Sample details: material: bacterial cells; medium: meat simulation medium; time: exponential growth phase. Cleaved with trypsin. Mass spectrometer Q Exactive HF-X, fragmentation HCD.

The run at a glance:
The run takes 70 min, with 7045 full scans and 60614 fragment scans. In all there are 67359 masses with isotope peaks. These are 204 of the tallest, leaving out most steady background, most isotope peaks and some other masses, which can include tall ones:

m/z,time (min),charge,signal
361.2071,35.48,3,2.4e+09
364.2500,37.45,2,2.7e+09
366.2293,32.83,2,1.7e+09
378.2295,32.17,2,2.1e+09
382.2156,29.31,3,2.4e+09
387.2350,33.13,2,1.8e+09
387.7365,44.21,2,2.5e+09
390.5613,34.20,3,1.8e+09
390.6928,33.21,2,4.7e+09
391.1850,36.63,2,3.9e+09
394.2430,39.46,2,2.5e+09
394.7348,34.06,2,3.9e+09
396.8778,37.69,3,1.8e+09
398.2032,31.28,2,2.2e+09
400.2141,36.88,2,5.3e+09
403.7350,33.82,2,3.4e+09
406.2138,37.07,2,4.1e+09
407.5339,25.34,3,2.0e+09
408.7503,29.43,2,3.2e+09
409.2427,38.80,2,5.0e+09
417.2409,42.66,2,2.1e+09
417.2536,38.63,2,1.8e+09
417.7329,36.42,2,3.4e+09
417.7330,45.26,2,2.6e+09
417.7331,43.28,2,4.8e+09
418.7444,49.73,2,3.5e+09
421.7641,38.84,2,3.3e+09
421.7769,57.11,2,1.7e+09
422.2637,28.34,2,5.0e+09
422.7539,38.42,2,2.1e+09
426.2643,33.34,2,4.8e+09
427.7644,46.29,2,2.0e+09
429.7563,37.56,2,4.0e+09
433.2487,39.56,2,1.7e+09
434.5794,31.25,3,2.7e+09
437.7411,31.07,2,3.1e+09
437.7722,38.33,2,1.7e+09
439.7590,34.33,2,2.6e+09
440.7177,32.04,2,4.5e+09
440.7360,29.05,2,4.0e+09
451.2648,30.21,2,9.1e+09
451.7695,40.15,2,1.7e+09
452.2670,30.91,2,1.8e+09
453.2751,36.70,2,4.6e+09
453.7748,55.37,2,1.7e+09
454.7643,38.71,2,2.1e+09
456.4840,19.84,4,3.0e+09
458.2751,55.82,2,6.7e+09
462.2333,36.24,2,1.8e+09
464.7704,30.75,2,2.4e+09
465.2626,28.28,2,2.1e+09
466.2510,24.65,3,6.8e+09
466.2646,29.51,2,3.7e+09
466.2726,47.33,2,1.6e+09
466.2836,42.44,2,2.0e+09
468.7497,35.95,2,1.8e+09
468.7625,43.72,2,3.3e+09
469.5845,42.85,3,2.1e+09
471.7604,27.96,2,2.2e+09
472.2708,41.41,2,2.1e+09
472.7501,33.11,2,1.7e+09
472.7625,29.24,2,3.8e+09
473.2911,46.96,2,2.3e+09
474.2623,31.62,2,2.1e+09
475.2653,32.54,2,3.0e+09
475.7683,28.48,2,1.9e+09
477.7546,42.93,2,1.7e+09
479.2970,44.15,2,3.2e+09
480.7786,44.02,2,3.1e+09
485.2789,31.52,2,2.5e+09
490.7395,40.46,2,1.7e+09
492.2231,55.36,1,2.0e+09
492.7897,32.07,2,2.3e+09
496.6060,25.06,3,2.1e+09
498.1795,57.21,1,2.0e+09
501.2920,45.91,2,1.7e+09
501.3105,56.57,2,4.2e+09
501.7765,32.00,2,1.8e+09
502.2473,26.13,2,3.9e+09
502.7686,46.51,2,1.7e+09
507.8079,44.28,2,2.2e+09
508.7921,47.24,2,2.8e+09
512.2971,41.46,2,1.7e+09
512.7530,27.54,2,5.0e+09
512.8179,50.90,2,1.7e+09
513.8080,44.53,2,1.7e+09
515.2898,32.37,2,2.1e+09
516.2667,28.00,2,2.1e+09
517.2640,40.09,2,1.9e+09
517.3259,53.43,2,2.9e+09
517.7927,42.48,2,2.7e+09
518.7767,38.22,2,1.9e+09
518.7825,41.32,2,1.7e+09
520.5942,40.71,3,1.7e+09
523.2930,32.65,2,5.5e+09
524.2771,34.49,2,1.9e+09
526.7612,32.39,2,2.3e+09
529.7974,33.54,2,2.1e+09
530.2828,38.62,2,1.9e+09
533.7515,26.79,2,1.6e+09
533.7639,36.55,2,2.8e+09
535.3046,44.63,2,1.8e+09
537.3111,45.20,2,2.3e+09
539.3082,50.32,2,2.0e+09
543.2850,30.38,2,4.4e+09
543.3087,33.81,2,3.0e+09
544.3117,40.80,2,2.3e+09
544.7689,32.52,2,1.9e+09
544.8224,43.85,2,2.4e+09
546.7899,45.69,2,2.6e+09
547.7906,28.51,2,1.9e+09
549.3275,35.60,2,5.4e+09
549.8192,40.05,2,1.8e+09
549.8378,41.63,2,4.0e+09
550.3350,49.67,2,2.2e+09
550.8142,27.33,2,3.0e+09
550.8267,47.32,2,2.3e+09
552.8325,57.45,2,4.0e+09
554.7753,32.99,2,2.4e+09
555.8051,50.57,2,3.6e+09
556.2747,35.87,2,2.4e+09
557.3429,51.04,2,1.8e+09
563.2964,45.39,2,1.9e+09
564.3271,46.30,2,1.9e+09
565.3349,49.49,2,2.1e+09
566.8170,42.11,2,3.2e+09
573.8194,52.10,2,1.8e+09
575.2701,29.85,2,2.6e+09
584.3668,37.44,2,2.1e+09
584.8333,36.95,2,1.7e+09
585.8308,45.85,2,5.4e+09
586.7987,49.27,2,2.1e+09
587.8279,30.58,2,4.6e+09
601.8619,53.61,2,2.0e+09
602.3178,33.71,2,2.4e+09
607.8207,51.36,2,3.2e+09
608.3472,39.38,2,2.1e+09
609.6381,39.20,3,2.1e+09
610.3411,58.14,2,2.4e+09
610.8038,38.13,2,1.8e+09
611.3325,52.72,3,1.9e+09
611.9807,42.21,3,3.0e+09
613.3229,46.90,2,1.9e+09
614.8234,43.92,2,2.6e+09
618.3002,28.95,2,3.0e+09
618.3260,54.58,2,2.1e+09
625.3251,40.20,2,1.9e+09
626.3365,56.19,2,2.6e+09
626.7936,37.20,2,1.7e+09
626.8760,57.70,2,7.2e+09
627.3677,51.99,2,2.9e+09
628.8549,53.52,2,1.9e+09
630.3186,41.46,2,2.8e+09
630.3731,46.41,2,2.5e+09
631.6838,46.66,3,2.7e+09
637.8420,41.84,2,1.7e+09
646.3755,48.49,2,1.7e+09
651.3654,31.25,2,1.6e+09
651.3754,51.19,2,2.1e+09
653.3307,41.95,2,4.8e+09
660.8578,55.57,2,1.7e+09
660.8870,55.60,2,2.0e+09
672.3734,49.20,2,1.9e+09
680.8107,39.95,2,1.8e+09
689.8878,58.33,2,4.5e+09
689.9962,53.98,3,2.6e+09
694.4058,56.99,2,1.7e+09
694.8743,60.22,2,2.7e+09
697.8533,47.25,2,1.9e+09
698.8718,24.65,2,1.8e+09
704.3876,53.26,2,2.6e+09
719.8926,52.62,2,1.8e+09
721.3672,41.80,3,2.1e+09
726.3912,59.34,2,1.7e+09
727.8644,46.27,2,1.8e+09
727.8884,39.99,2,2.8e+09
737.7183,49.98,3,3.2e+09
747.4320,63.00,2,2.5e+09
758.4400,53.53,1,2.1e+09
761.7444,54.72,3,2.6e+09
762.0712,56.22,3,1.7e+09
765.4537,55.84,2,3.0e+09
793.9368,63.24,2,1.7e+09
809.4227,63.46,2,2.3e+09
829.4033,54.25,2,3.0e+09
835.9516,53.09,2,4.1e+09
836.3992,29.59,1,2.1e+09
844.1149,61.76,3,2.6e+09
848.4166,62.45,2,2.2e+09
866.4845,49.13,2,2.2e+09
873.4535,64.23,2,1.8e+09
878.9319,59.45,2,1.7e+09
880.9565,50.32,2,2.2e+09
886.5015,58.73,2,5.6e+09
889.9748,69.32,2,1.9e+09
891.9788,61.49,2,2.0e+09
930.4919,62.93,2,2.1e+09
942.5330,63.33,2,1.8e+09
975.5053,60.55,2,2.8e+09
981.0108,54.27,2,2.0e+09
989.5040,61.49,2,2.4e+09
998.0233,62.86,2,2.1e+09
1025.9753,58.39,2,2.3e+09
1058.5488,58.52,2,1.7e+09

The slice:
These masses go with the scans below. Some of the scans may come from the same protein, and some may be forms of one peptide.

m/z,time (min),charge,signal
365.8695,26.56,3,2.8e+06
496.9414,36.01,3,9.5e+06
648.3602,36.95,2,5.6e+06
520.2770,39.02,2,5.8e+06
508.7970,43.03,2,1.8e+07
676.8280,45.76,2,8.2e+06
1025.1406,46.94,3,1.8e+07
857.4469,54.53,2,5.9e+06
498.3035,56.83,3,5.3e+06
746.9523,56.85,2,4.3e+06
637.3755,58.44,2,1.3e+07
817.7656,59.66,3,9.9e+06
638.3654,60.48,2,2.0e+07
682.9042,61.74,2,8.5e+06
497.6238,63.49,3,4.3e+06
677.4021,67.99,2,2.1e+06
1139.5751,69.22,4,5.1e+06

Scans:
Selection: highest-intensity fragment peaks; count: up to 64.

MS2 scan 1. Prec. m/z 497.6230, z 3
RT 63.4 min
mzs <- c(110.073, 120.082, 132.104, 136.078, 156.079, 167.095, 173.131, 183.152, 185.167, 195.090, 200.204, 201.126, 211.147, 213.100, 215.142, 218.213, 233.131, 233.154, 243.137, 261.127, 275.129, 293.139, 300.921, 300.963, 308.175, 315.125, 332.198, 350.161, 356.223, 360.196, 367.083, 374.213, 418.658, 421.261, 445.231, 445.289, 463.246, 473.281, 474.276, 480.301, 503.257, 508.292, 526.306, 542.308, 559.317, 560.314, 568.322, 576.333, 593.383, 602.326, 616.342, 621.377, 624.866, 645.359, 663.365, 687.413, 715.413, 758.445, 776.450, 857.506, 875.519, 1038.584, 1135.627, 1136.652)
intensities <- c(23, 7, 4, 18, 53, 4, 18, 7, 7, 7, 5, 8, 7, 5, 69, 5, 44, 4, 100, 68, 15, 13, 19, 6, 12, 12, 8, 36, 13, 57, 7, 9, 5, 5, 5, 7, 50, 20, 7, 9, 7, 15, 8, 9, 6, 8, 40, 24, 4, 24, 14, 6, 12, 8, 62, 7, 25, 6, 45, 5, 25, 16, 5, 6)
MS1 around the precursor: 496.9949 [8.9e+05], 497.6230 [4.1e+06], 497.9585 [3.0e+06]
Annotation: 156.079 y1 | 293.139 y2 | 350.161 y3 | 463.246 y4 | 576.333 y5 | 663.365 y6 | 776.450 y7 | 875.519 y8 | 1038.584 y9 | 568.322 y10++ | 624.866 y11++ | 243.137 b2 | 356.223 b3 | 616.342 b5 | 715.413 b6 | 275.129 y2-H2O | 645.359 y6-H2O | 758.445 y7-H2O | 857.506 y8-H2O | 559.317 y10-H2O++ | 215.142 a2 | 687.413 a6 | 167.095 int GH-CO | 173.131 int LS-CO | 183.152 int IP-CO | 195.090 int GH | 201.126 int LS | 211.147 int IP | 233.131 int PY-CO | 261.127 int PY | 308.175 int LGH | 360.196 int PYV | 374.213 int IPY | 421.261 int ILGH | 473.281 int IPYV | 503.257 int EIPY | 560.314 int PYVLS | 110.073 H immonium | 136.078 Y immonium
Candidate: IEIPYVLSILGHH - 0.99

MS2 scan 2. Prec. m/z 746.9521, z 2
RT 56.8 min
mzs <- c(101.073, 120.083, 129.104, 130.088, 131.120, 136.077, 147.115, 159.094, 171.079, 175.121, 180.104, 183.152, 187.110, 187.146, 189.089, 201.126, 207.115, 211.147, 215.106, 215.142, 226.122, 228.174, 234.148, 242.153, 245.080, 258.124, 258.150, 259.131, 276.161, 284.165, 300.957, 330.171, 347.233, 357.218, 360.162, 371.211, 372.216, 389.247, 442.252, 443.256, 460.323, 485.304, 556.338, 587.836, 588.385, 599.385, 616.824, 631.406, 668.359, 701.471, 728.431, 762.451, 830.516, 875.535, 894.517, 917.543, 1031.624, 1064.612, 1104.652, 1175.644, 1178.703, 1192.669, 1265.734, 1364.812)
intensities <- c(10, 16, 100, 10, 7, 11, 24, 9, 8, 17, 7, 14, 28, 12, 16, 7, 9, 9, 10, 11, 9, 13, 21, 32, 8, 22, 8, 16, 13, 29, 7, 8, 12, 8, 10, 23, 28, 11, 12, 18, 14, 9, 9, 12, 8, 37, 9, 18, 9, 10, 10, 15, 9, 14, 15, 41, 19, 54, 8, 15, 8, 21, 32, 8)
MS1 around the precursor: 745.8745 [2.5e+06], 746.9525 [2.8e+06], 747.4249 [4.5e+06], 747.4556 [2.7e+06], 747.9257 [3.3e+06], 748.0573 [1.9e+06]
Annotation: 147.115 y1 | 276.161 y2 | 389.247 y3 | 599.385 y5 | 762.451 y6 | 875.535 y7 | 1031.624 y9 | 1178.703 y10 | 1265.734 y11 | 1364.812 y12 | 228.174 b2 | 894.517 b8 | 1104.652 b10 | 129.104 y1-H2O | 130.088 y1-NH3 | 258.150 y2-H2O | 259.131 y2-NH3 | 372.216 y3-NH3 | 485.304 y4-NH3 | 211.147 b2-NH3 | 120.083 F immonium | 136.077 Y immonium
Candidate: KVSFGVLYPLLEK - 0.99
Probably co-isolated: STIQFSELQLLSK (2+), giving 189.089 b2 | 234.148 y2 | 347.233 y3 | 460.323 y4 | 830.516 y7 | 917.543 y8 | 1064.612 y9 | 1192.669 y10

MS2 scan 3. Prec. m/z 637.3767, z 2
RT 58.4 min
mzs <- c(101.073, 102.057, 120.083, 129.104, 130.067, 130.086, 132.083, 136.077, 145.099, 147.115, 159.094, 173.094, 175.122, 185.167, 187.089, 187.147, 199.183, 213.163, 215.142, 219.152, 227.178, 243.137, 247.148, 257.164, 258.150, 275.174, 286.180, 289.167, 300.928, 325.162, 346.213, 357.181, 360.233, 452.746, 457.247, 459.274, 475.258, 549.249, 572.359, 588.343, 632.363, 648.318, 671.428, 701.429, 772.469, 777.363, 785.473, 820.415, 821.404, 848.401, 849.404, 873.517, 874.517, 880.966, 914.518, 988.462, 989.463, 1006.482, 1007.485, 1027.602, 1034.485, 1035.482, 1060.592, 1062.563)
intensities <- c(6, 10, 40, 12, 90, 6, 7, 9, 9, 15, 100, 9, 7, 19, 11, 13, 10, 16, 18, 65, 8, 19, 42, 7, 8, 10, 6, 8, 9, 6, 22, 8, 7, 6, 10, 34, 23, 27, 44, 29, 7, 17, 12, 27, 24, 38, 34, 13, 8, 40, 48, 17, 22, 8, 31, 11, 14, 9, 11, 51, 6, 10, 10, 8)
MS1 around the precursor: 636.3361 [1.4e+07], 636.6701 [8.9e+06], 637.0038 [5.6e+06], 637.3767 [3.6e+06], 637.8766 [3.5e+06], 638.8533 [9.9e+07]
Annotation: 175.122 y1 | 289.167 y2 | 459.274 y4 | 572.359 y5 | 671.428 y6 | 785.473 y7 | 914.518 y8 | 1027.602 y9 | 247.148 b2 | 360.233 b3 | 219.152 a2 | 357.181 int LEN | 102.057 E immonium | 120.083 F immonium
Candidate: FVLENVLGINR - 0.99
Probably co-isolated: RDNYVEAWTALIEAQK (3+), giving 147.115 y1 | 275.174 y2 | 346.213 y3 | 475.258 y4 | 549.249 b4 | 588.343 y5 | 648.318 b5 | 701.429 y6 | 772.469 y7 | 777.363 b6 | 848.401 b7 | 873.517 y8 | 1034.485 b8

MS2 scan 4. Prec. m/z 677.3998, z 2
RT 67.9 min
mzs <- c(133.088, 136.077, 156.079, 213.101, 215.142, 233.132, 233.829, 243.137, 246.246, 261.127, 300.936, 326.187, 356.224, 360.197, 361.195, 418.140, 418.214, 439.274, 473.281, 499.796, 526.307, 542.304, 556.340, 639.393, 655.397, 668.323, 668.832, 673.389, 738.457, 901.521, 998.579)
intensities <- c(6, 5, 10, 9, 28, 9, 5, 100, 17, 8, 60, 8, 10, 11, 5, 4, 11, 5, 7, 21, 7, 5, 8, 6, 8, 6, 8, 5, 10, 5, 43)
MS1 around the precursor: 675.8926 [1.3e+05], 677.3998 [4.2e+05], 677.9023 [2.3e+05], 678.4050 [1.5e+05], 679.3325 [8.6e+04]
Against scan 1, the neutral mass is about 137.06 Da lighter. Shared peaks include that scan's b2, b3 and y1. Shifted by that mass: that scan's y3 to 213.101 (y2 here), y4 to 326.187 (y3 here), y5 to 439.274 (y4 here), y6 to 526.307 (y5 here), y7 to 639.393 (y6 here).
Annotation: 156.079 y1 | 213.101 y2 | 326.187 y3 | 439.274 y4 | 526.307 y5 | 639.393 y6 | 738.457 y7 | 901.521 y8 | 998.579 y9 | 499.796 y9++ | 556.340 y10++ | 243.137 b2 | 356.224 b3 | 215.142 a2 | 233.132 int PY-CO | 261.127 int PY | 360.197 int PYV | 473.281 int IPYV | 136.077 Y immonium
Candidate: IEIPYVLSILGH - 0.99

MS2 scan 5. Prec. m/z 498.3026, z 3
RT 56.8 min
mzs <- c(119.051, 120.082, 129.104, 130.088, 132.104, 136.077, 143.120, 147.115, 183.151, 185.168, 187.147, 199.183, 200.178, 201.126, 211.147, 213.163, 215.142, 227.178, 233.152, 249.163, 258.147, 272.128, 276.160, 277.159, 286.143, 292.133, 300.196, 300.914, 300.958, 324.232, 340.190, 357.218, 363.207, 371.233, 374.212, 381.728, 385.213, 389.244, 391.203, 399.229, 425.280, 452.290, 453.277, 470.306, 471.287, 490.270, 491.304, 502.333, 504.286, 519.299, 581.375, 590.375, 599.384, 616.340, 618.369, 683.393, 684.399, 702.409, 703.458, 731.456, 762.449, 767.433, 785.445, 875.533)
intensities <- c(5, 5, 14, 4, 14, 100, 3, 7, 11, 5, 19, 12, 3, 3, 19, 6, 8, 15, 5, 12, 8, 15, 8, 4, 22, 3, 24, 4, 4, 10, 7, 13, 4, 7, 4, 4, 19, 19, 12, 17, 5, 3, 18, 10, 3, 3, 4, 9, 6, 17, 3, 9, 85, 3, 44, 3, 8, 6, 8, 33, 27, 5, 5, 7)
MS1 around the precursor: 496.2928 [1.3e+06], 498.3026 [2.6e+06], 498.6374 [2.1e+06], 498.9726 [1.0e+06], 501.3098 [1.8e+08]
The same neutral mass as scan 2, in a different charge state and at about the same time. Shared peaks include scan 2's y1, y2, y3, y5, y6 and y7.
Annotation: 147.115 y1 | 276.160 y2 | 389.244 y3 | 502.333 y4 | 599.384 y5 | 300.196 y5++ | 762.449 y6 | 381.728 y6++ | 875.533 y7 | 519.299 b5 | 618.369 b6 | 731.456 b7 | 129.104 y1-H2O | 130.088 y1-NH3 | 258.147 y2-H2O | 371.233 y3-H2O | 581.375 y5-H2O | 211.147 b2-NH3 | 200.178 a2 | 491.304 a5 | 590.375 a6 | 703.458 a7 | 185.168 int VL-CO | 199.183 int LL-CO | 213.163 int VL | 227.178 int LL | 249.163 int LY-CO | 277.159 int LY | 292.133 int SFG | 324.232 int PLL | 374.212 int LYP | 391.203 int VSFG | 453.277 int PLLE | 120.082 F immonium | 136.077 Y immonium
Candidate: KVSFGVLYPLLEK - 0.99

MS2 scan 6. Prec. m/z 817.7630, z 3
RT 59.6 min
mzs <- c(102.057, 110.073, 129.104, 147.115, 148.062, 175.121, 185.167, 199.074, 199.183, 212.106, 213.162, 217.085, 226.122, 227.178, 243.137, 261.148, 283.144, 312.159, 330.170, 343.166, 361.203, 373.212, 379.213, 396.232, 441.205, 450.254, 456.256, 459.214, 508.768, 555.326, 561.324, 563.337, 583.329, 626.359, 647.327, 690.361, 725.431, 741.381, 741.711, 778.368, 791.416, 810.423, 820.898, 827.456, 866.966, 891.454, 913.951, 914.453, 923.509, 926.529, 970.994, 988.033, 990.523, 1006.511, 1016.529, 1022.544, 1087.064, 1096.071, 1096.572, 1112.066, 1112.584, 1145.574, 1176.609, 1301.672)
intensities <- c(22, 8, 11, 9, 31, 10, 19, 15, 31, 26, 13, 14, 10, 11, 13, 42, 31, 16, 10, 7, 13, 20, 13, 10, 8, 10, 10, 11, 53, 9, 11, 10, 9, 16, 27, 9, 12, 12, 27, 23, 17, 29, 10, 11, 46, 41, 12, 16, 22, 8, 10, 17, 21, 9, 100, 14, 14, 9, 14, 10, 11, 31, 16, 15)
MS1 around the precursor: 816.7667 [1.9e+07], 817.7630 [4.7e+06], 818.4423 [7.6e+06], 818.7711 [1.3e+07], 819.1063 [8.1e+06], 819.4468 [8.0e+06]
Annotation: 148.062 y1 | 261.148 y2 | 379.213 b3 | 450.254 b4 | 563.337 b5 | 810.423 b14++ | 866.966 b15++ | 923.509 b16++ | 988.033 b17++ | 1096.071 b19++ | 243.137 y2-H2O | 459.214 y4-H2O | 361.203 b3-H2O | 1022.544 b18-H2O++ | 1087.064 b19-H2O++ | 312.159 int IES-H2O | 330.170 int IES | 102.057 E immonium | 110.073 H immonium | 1096.572 b19++ isotope
Candidate: LQHALANTYLEHLDIIESELE - 0.90
Probably co-isolated: VLDGAVAVLDGAAGVEPQTETVWR (3+), giving 175.121 y1 | 213.162 b2 | 561.324 y4 | 626.359 b7 | 690.361 y5 | 725.431 b8 | 791.416 y6 | 1016.529 y8 | 1145.574 y9 | 1301.672 y11

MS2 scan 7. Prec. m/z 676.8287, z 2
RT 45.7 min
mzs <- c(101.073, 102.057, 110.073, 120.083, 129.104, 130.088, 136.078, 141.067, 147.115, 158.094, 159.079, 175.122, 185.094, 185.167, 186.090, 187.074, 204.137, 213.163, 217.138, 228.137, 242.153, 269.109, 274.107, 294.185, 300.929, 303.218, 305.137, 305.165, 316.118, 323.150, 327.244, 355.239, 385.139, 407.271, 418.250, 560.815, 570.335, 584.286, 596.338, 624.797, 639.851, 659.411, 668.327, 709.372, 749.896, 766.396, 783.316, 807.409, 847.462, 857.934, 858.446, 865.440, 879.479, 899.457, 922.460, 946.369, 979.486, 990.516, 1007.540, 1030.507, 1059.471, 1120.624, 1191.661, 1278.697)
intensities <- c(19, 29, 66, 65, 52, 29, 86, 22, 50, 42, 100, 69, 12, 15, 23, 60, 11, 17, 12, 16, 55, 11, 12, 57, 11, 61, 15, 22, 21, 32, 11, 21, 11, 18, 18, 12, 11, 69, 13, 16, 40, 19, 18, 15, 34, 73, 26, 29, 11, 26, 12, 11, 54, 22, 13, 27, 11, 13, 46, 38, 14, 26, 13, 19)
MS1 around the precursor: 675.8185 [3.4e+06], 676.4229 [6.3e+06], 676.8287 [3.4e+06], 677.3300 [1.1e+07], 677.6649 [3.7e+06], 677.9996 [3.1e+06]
Annotation: 147.115 y1 | 294.185 y2 | 407.271 y3 | 570.335 y4 | 899.457 y7 | 1030.507 y8 | 584.286 y9++ | 186.090 b2 | 323.150 b3 | 783.316 b7 | 1059.471 b9 | 129.104 y1-H2O | 130.088 y1-NH3 | 305.137 b3-H2O | 158.094 a2 | 110.073 H immonium | 120.083 F immonium | 136.078 Y immonium
Candidate: NAHMDDVYLFK - 0.99

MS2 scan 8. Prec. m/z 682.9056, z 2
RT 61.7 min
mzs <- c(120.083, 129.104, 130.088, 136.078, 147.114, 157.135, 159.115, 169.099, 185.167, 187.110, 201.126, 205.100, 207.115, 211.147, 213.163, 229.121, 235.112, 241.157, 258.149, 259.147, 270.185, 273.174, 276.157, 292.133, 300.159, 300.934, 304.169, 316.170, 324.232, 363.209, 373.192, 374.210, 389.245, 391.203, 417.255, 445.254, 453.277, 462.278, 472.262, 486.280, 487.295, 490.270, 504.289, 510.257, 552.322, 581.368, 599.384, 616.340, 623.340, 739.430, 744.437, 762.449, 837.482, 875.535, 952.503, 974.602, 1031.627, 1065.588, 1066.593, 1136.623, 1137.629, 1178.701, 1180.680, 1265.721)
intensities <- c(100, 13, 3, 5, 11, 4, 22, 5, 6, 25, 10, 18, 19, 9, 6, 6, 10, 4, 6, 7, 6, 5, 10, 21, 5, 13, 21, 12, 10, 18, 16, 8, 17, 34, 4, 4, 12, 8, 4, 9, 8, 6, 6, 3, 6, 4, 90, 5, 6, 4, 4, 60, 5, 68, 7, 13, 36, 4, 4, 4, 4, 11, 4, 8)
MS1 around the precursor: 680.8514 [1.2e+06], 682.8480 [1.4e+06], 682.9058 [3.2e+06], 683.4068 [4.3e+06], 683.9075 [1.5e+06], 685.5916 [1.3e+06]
Relative to scan 5, this peptide measures about 128.09 Da lighter. The peaks in common include scan 5's y1, y2, y3, y5, y6 and y7. Moved by the same mass: that scan's b5 to 391.203 (b4 here), b6 to 490.270 (b5 here).
Annotation: 147.114 y1 | 276.157 y2 | 389.245 y3 | 599.384 y5 | 762.449 y6 | 875.535 y7 | 974.602 y8 | 1031.627 y9 | 1178.701 y10 | 1265.721 y11 | 187.110 b2 | 391.203 b4 | 490.270 b5 | 129.104 y1-H2O | 130.088 y1-NH3 | 258.149 y2-H2O | 581.368 y5-H2O | 744.437 y6-H2O | 169.099 b2-H2O | 316.170 b3-H2O | 373.192 b4-H2O | 472.262 b5-H2O | 159.115 a2 | 363.209 a4 | 462.278 a5 | 185.167 int VL-CO | 205.100 int FG | 207.115 int SF-CO | 211.147 int PL | 213.163 int VL | 235.112 int SF | 270.185 int GVL | 292.133 int SFG | 304.169 int FGV | 324.232 int PLL | 374.210 int LYP | 417.255 int FGVL | 453.277 int PLLE | 487.295 int LYPL | 120.083 F immonium | 136.078 Y immonium
Candidate: VSFGVLYPLLEK - 0.99

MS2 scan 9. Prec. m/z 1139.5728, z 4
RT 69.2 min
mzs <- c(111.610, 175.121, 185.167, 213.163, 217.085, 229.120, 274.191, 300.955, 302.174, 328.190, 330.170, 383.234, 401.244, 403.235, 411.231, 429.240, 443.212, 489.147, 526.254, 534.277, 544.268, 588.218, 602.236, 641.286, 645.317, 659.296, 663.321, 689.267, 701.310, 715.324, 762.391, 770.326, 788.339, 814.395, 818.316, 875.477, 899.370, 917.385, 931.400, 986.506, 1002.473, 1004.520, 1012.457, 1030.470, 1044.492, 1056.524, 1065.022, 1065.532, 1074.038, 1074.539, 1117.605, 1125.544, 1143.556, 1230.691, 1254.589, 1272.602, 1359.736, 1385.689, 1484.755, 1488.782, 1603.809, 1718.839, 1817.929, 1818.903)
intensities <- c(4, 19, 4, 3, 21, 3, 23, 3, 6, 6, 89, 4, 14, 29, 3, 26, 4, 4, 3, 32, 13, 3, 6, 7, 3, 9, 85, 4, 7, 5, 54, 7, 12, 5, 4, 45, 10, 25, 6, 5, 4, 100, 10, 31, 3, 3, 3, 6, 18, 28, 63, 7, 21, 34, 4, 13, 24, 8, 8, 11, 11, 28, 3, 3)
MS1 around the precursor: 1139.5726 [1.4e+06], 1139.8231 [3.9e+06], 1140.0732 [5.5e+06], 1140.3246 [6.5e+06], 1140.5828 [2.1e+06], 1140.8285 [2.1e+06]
Annotation: no assignments
Candidate: unidentified

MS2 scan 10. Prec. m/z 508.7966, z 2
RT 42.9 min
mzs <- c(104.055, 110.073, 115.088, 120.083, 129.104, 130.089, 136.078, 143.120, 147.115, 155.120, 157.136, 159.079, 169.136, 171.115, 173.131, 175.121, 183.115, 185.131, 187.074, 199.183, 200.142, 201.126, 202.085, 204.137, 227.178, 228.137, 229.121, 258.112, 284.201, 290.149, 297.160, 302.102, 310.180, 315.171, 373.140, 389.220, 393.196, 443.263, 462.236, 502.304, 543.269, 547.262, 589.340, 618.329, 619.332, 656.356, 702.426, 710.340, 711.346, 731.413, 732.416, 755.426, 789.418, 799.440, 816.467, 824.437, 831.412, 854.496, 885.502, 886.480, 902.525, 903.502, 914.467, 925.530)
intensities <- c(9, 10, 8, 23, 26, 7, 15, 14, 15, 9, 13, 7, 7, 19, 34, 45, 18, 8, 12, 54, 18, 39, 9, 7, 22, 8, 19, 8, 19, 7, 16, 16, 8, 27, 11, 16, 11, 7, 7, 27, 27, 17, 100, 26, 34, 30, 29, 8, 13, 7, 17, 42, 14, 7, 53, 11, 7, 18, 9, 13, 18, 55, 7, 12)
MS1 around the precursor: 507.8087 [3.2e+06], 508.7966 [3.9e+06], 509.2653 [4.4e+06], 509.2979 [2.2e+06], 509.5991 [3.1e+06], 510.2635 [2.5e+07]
Annotation: 175.121 y1 | 290.149 y2 | 389.220 y3 | 502.304 y4 | 589.340 y5 | 702.426 y6 | 816.467 y7 | 903.502 y8 | 201.126 b2 | 315.171 b3 | 799.440 y7-NH3 | 886.480 y8-NH3 | 183.115 b2-H2O | 297.160 b3-H2O | 173.131 a2 | 200.142 int NL-CO | 202.085 int SN | 228.137 int NL
Candidate: LSNLSLVDR - 0.99

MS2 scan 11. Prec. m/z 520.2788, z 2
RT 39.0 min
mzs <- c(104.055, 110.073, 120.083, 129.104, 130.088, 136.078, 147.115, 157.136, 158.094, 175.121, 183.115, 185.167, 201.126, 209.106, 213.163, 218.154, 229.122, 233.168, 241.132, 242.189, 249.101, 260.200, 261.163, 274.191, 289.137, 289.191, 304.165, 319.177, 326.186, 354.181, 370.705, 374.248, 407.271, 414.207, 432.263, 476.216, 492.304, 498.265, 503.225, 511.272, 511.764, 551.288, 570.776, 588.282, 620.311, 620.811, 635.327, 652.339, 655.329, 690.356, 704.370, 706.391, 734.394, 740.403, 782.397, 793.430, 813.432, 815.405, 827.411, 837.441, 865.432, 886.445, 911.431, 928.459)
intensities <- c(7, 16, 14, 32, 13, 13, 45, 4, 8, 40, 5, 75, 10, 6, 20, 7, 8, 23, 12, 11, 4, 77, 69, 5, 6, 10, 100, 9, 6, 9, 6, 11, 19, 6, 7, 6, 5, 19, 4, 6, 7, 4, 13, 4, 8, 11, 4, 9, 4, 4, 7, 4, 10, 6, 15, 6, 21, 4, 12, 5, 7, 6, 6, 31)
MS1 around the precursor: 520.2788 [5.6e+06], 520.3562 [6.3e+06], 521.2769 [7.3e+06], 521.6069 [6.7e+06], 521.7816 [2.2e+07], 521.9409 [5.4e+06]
Annotation: 175.121 y1 | 635.327 y5 | 782.397 y6 | 734.394 b6 | 865.432 b7 | 158.094 y1-NH3 | 289.137 y2-NH3 | 241.132 b2-NH3 | 837.441 a7 | 511.272 precursor-H2O++ | 511.764 precursor-NH3++ | 104.055 M immonium | 120.083 F immonium
Candidate: TRFDTLMR - 0.75

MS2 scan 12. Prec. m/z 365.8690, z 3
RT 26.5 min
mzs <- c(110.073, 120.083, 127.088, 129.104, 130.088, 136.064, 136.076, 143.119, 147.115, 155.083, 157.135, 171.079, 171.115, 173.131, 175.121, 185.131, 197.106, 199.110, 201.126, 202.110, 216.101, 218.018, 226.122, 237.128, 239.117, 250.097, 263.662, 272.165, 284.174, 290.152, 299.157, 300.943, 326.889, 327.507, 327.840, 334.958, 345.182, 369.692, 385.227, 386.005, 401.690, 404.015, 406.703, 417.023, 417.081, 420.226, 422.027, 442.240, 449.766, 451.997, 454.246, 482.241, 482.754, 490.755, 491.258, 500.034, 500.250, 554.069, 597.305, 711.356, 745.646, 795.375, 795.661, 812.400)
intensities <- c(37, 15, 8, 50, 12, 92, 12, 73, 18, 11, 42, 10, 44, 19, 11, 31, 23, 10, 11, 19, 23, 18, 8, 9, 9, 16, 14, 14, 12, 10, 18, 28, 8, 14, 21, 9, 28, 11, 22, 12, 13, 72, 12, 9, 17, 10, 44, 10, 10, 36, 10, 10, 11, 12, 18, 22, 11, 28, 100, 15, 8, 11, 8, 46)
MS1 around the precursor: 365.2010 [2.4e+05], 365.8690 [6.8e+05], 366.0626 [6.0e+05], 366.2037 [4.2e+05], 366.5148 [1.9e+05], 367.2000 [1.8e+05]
Annotation: 147.115 y1 | 284.174 y2 | 385.227 y3 | 500.250 y4 | 597.305 y5 | 299.157 y5++ | 711.356 y6 | 812.400 y7 | 406.703 y7++ | 185.131 b2 | 129.104 y1-H2O | 130.088 y1-NH3 | 482.241 y4-H2O | 290.152 y5-H2O++ | 795.375 y7-NH3 | 482.754 y9-H2O++ | 157.135 a2 | 272.165 int AVT | 110.073 H immonium
Candidate: IAVTNPDTHK - 0.99

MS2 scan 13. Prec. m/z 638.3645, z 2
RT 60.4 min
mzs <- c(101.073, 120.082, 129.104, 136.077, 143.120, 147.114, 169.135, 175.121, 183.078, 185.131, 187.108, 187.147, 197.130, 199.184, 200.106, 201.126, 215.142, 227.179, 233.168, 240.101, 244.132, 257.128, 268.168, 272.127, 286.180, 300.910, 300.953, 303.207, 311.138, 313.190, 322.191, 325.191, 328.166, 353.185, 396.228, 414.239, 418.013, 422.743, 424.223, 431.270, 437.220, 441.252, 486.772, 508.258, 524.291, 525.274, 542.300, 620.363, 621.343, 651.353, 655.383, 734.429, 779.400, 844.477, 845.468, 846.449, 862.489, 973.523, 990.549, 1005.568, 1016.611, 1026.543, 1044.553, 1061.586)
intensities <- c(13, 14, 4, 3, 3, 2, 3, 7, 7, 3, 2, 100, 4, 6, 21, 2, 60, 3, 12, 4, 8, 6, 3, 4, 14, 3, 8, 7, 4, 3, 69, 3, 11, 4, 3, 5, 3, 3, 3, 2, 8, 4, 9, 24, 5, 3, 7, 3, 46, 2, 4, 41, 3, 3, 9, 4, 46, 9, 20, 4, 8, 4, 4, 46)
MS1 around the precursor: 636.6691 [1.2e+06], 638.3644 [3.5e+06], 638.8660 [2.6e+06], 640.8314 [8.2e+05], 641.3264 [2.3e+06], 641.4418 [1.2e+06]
Annotation: 175.121 y1 | 322.191 y2 | 437.220 y3 | 508.258 y4 | 621.343 y5 | 734.429 y6 | 862.489 y7 | 990.549 y8 | 1061.586 y9 | 215.142 b2 | 286.180 b3 | 414.239 b4 | 542.300 b5 | 655.383 b6 | 844.477 y7-H2O | 845.468 y7-NH3 | 422.743 y7-H2O++ | 973.523 y8-NH3 | 486.772 y8-H2O++ | 1044.553 y9-NH3 | 197.130 b2-H2O | 268.168 b3-H2O | 396.228 b4-H2O | 524.291 b5-H2O | 525.274 b5-NH3 | 187.147 a2 | 185.131 int LA | 199.184 int II-CO | 200.106 int AQ | 227.179 int II | 257.128 int QQ | 313.190 int LAQ | 328.166 int AQQ | 441.252 int LAQQ | 101.073 Q immonium | 120.082 F immonium
Candidate: TLAQQIIADFR - 0.99

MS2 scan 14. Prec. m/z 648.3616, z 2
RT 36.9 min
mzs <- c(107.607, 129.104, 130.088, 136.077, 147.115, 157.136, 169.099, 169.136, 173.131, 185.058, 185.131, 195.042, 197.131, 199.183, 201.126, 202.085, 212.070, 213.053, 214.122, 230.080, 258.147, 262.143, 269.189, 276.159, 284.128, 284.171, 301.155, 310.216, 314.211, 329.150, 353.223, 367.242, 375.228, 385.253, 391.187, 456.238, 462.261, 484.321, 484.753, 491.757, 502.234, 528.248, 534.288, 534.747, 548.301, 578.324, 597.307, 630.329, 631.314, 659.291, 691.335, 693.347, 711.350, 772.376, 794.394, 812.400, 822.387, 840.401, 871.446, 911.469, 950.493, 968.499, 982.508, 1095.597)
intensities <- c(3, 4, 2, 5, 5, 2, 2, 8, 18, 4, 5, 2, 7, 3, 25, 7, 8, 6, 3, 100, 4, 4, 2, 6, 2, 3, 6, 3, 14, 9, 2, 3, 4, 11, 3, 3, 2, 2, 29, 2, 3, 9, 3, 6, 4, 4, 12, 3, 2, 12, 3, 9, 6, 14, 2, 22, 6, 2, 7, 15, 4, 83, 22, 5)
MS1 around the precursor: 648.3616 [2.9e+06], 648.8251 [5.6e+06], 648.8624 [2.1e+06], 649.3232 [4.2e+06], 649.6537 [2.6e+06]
Relative to scan 12, this peptide measures about 200.12 Da heavier. Recurring here: scan 12's y1, y5, y6 and y7. Moved by the same mass: that scan's b2 to 385.253 (b4 here).
Annotation: 147.115 y1 | 597.307 y5 | 711.350 y6 | 812.400 y7 | 911.469 y8 | 456.238 y8++ | 982.508 y9 | 491.757 y9++ | 1095.597 y10 | 548.301 y10++ | 201.126 b2 | 314.211 b3 | 385.253 b4 | 484.321 b5 | 129.104 y1-H2O | 130.088 y1-NH3 | 693.347 y6-H2O | 794.394 y7-H2O | 367.242 b4-H2O | 173.131 a2
Candidate: SLIAVTNPDTHK - 0.99

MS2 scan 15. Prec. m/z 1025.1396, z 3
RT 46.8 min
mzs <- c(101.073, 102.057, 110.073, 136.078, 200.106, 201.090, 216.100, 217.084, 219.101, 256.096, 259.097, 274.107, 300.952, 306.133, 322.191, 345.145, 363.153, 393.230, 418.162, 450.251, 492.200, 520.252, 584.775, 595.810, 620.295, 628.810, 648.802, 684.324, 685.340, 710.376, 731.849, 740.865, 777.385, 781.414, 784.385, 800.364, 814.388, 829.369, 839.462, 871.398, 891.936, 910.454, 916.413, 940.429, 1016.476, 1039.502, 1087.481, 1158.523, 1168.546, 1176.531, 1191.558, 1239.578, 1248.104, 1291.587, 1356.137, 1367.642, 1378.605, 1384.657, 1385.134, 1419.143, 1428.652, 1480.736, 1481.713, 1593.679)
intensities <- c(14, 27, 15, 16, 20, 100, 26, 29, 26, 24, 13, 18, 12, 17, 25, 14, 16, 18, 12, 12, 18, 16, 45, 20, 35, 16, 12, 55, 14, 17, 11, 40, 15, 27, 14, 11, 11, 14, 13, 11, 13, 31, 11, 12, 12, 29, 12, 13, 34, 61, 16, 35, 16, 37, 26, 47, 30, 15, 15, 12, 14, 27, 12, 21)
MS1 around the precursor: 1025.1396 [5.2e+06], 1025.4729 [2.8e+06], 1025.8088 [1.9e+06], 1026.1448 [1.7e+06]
Annotation: 219.101 y2 | 306.133 y3 | 363.153 y4 | 492.200 y5 | 829.369 y8 | 916.413 y9 | 1176.531 y11 | 1378.605 y13 | 1593.679 y15 | 322.191 b3 | 393.230 b4 | 450.251 b5 | 710.376 b7 | 781.414 b8 | 910.454 b9 | 1039.502 b10 | 520.252 b10++ | 1168.546 b11 | 584.775 b11++ | 1239.578 b12 | 620.295 b12++ | 1367.642 b13 | 684.324 b13++ | 1480.736 b14 | 740.865 b14++ | 784.385 b15++ | 891.936 b17++ | 1191.558 b22++ | 1248.104 b23++ | 1356.137 b25++ | 1384.657 b26++ | 201.090 y2-H2O | 345.145 y4-H2O | 1158.523 y11-H2O | 940.429 b18-H2O++ | 1419.143 b27-H2O++ | 200.106 int AQ | 216.100 int SQ | 217.084 int SE | 256.096 int SEG-H2O | 259.097 int EE | 274.107 int SEG | 418.162 int SQSD | 685.340 int PYSHLS | 101.073 Q immonium | 102.057 E immonium | 110.073 H immonium | 136.078 Y immonium
Candidate: ALHAGPYAEEEAQLSQSDPYSHLSEGSEA - 0.99

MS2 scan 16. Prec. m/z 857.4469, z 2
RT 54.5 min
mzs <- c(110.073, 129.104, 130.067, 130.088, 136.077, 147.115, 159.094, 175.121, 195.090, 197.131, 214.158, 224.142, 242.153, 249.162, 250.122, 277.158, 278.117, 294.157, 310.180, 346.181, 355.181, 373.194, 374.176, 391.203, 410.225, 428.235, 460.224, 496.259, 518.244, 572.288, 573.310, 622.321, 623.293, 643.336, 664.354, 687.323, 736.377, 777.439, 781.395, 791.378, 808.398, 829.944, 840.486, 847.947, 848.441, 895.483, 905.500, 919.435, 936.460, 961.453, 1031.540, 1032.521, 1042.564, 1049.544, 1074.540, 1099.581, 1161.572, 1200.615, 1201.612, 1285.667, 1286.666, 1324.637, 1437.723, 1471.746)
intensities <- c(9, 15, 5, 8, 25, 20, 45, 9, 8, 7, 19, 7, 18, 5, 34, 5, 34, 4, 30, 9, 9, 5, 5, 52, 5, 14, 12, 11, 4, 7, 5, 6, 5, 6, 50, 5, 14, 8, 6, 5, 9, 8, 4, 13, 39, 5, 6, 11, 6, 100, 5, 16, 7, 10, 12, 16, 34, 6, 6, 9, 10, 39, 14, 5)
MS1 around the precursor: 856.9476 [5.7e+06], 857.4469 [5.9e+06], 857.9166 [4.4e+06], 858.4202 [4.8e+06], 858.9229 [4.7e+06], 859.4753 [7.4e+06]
Annotation: no assignments
Candidate: unknown

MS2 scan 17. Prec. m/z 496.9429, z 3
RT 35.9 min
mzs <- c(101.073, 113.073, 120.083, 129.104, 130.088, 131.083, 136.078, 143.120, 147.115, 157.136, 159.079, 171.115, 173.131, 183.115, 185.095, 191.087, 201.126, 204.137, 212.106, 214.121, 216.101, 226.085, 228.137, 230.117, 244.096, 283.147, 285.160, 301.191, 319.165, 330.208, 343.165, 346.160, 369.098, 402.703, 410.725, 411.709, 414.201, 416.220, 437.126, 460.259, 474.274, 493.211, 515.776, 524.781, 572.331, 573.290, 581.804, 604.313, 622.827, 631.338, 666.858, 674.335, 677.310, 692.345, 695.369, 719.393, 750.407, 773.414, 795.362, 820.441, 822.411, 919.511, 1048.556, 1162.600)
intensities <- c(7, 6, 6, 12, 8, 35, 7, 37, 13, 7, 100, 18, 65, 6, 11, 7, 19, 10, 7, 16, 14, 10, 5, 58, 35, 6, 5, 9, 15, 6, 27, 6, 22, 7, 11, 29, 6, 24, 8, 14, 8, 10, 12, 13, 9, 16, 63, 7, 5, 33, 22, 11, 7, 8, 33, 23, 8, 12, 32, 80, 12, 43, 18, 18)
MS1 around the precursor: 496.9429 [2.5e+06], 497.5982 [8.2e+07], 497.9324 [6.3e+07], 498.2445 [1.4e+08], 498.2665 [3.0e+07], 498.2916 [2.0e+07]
Annotation: no assignments
Candidate: no confident match

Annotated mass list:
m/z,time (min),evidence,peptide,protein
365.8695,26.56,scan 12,IAVTNPDTHK,Cytochrome ubiquinol oxidase subunit I (A0A9Q3SY38)
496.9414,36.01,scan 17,unassigned,-
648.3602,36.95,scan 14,SLIAVTNPDTHK,Cytochrome ubiquinol oxidase subunit I (A0A9Q3SY38)
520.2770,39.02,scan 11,TRFDTLMR (uncertain),"PadR family transcriptional regulator (A0A9Q3SX08), if the peptide is right"
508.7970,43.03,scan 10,LSNLSLVDR,PadR family transcriptional regulator (A0A9Q3SX08)
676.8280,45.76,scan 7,NAHMDDVYLFK,PadR family transcriptional regulator (A0A9Q3SX08)
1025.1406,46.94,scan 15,ALHAGPYAEEEAQLSQSDPYSHLSEGSEA,Cytochrome ubiquinol oxidase subunit I (A0A9Q3SY38)
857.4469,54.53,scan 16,unassigned,-
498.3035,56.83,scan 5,KVSFGVLYPLLEK,PadR family transcriptional regulator (A0A9Q3SX08)
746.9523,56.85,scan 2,KVSFGVLYPLLEK,PadR family transcriptional regulator (A0A9Q3SX08)
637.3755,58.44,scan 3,FVLENVLGINR,PadR family transcriptional regulator (A0A9Q3SX08)
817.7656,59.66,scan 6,LQHALANTYLEHLDIIESELE,PadR family transcriptional regulator (A0A9Q3SX08)
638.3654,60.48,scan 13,TLAQQIIADFR,PadR family transcriptional regulator (A0A9Q3SX08)
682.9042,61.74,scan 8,VSFGVLYPLLEK,PadR family transcriptional regulator (A0A9Q3SX08)
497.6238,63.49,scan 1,IEIPYVLSILGHH,Cytochrome ubiquinol oxidase subunit I (A0A9Q3SY38)
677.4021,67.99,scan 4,IEIPYVLSILGH,Cytochrome ubiquinol oxidase subunit I (A0A9Q3SY38)
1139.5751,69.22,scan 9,unassigned,-

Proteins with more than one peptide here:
- Scans 1, 4, 12, 14 and 15: 5 peptides of Cytochrome ubiquinol oxidase subunit I (KIJ12_03315, A0A9Q3SY38). These scans cover residues 283-294, 299-311 and 462-490 of its 490 residues.
- Scans 2, 3, 5, 6, 7, 8, 10 and 13: 7 peptides of PadR family transcriptional regulator (C122C_1173, A0A9Q3SX08). These scans cover residues 22-45, 87-117 and 153-173 of its 173 residues. Scan 11 may belong here too.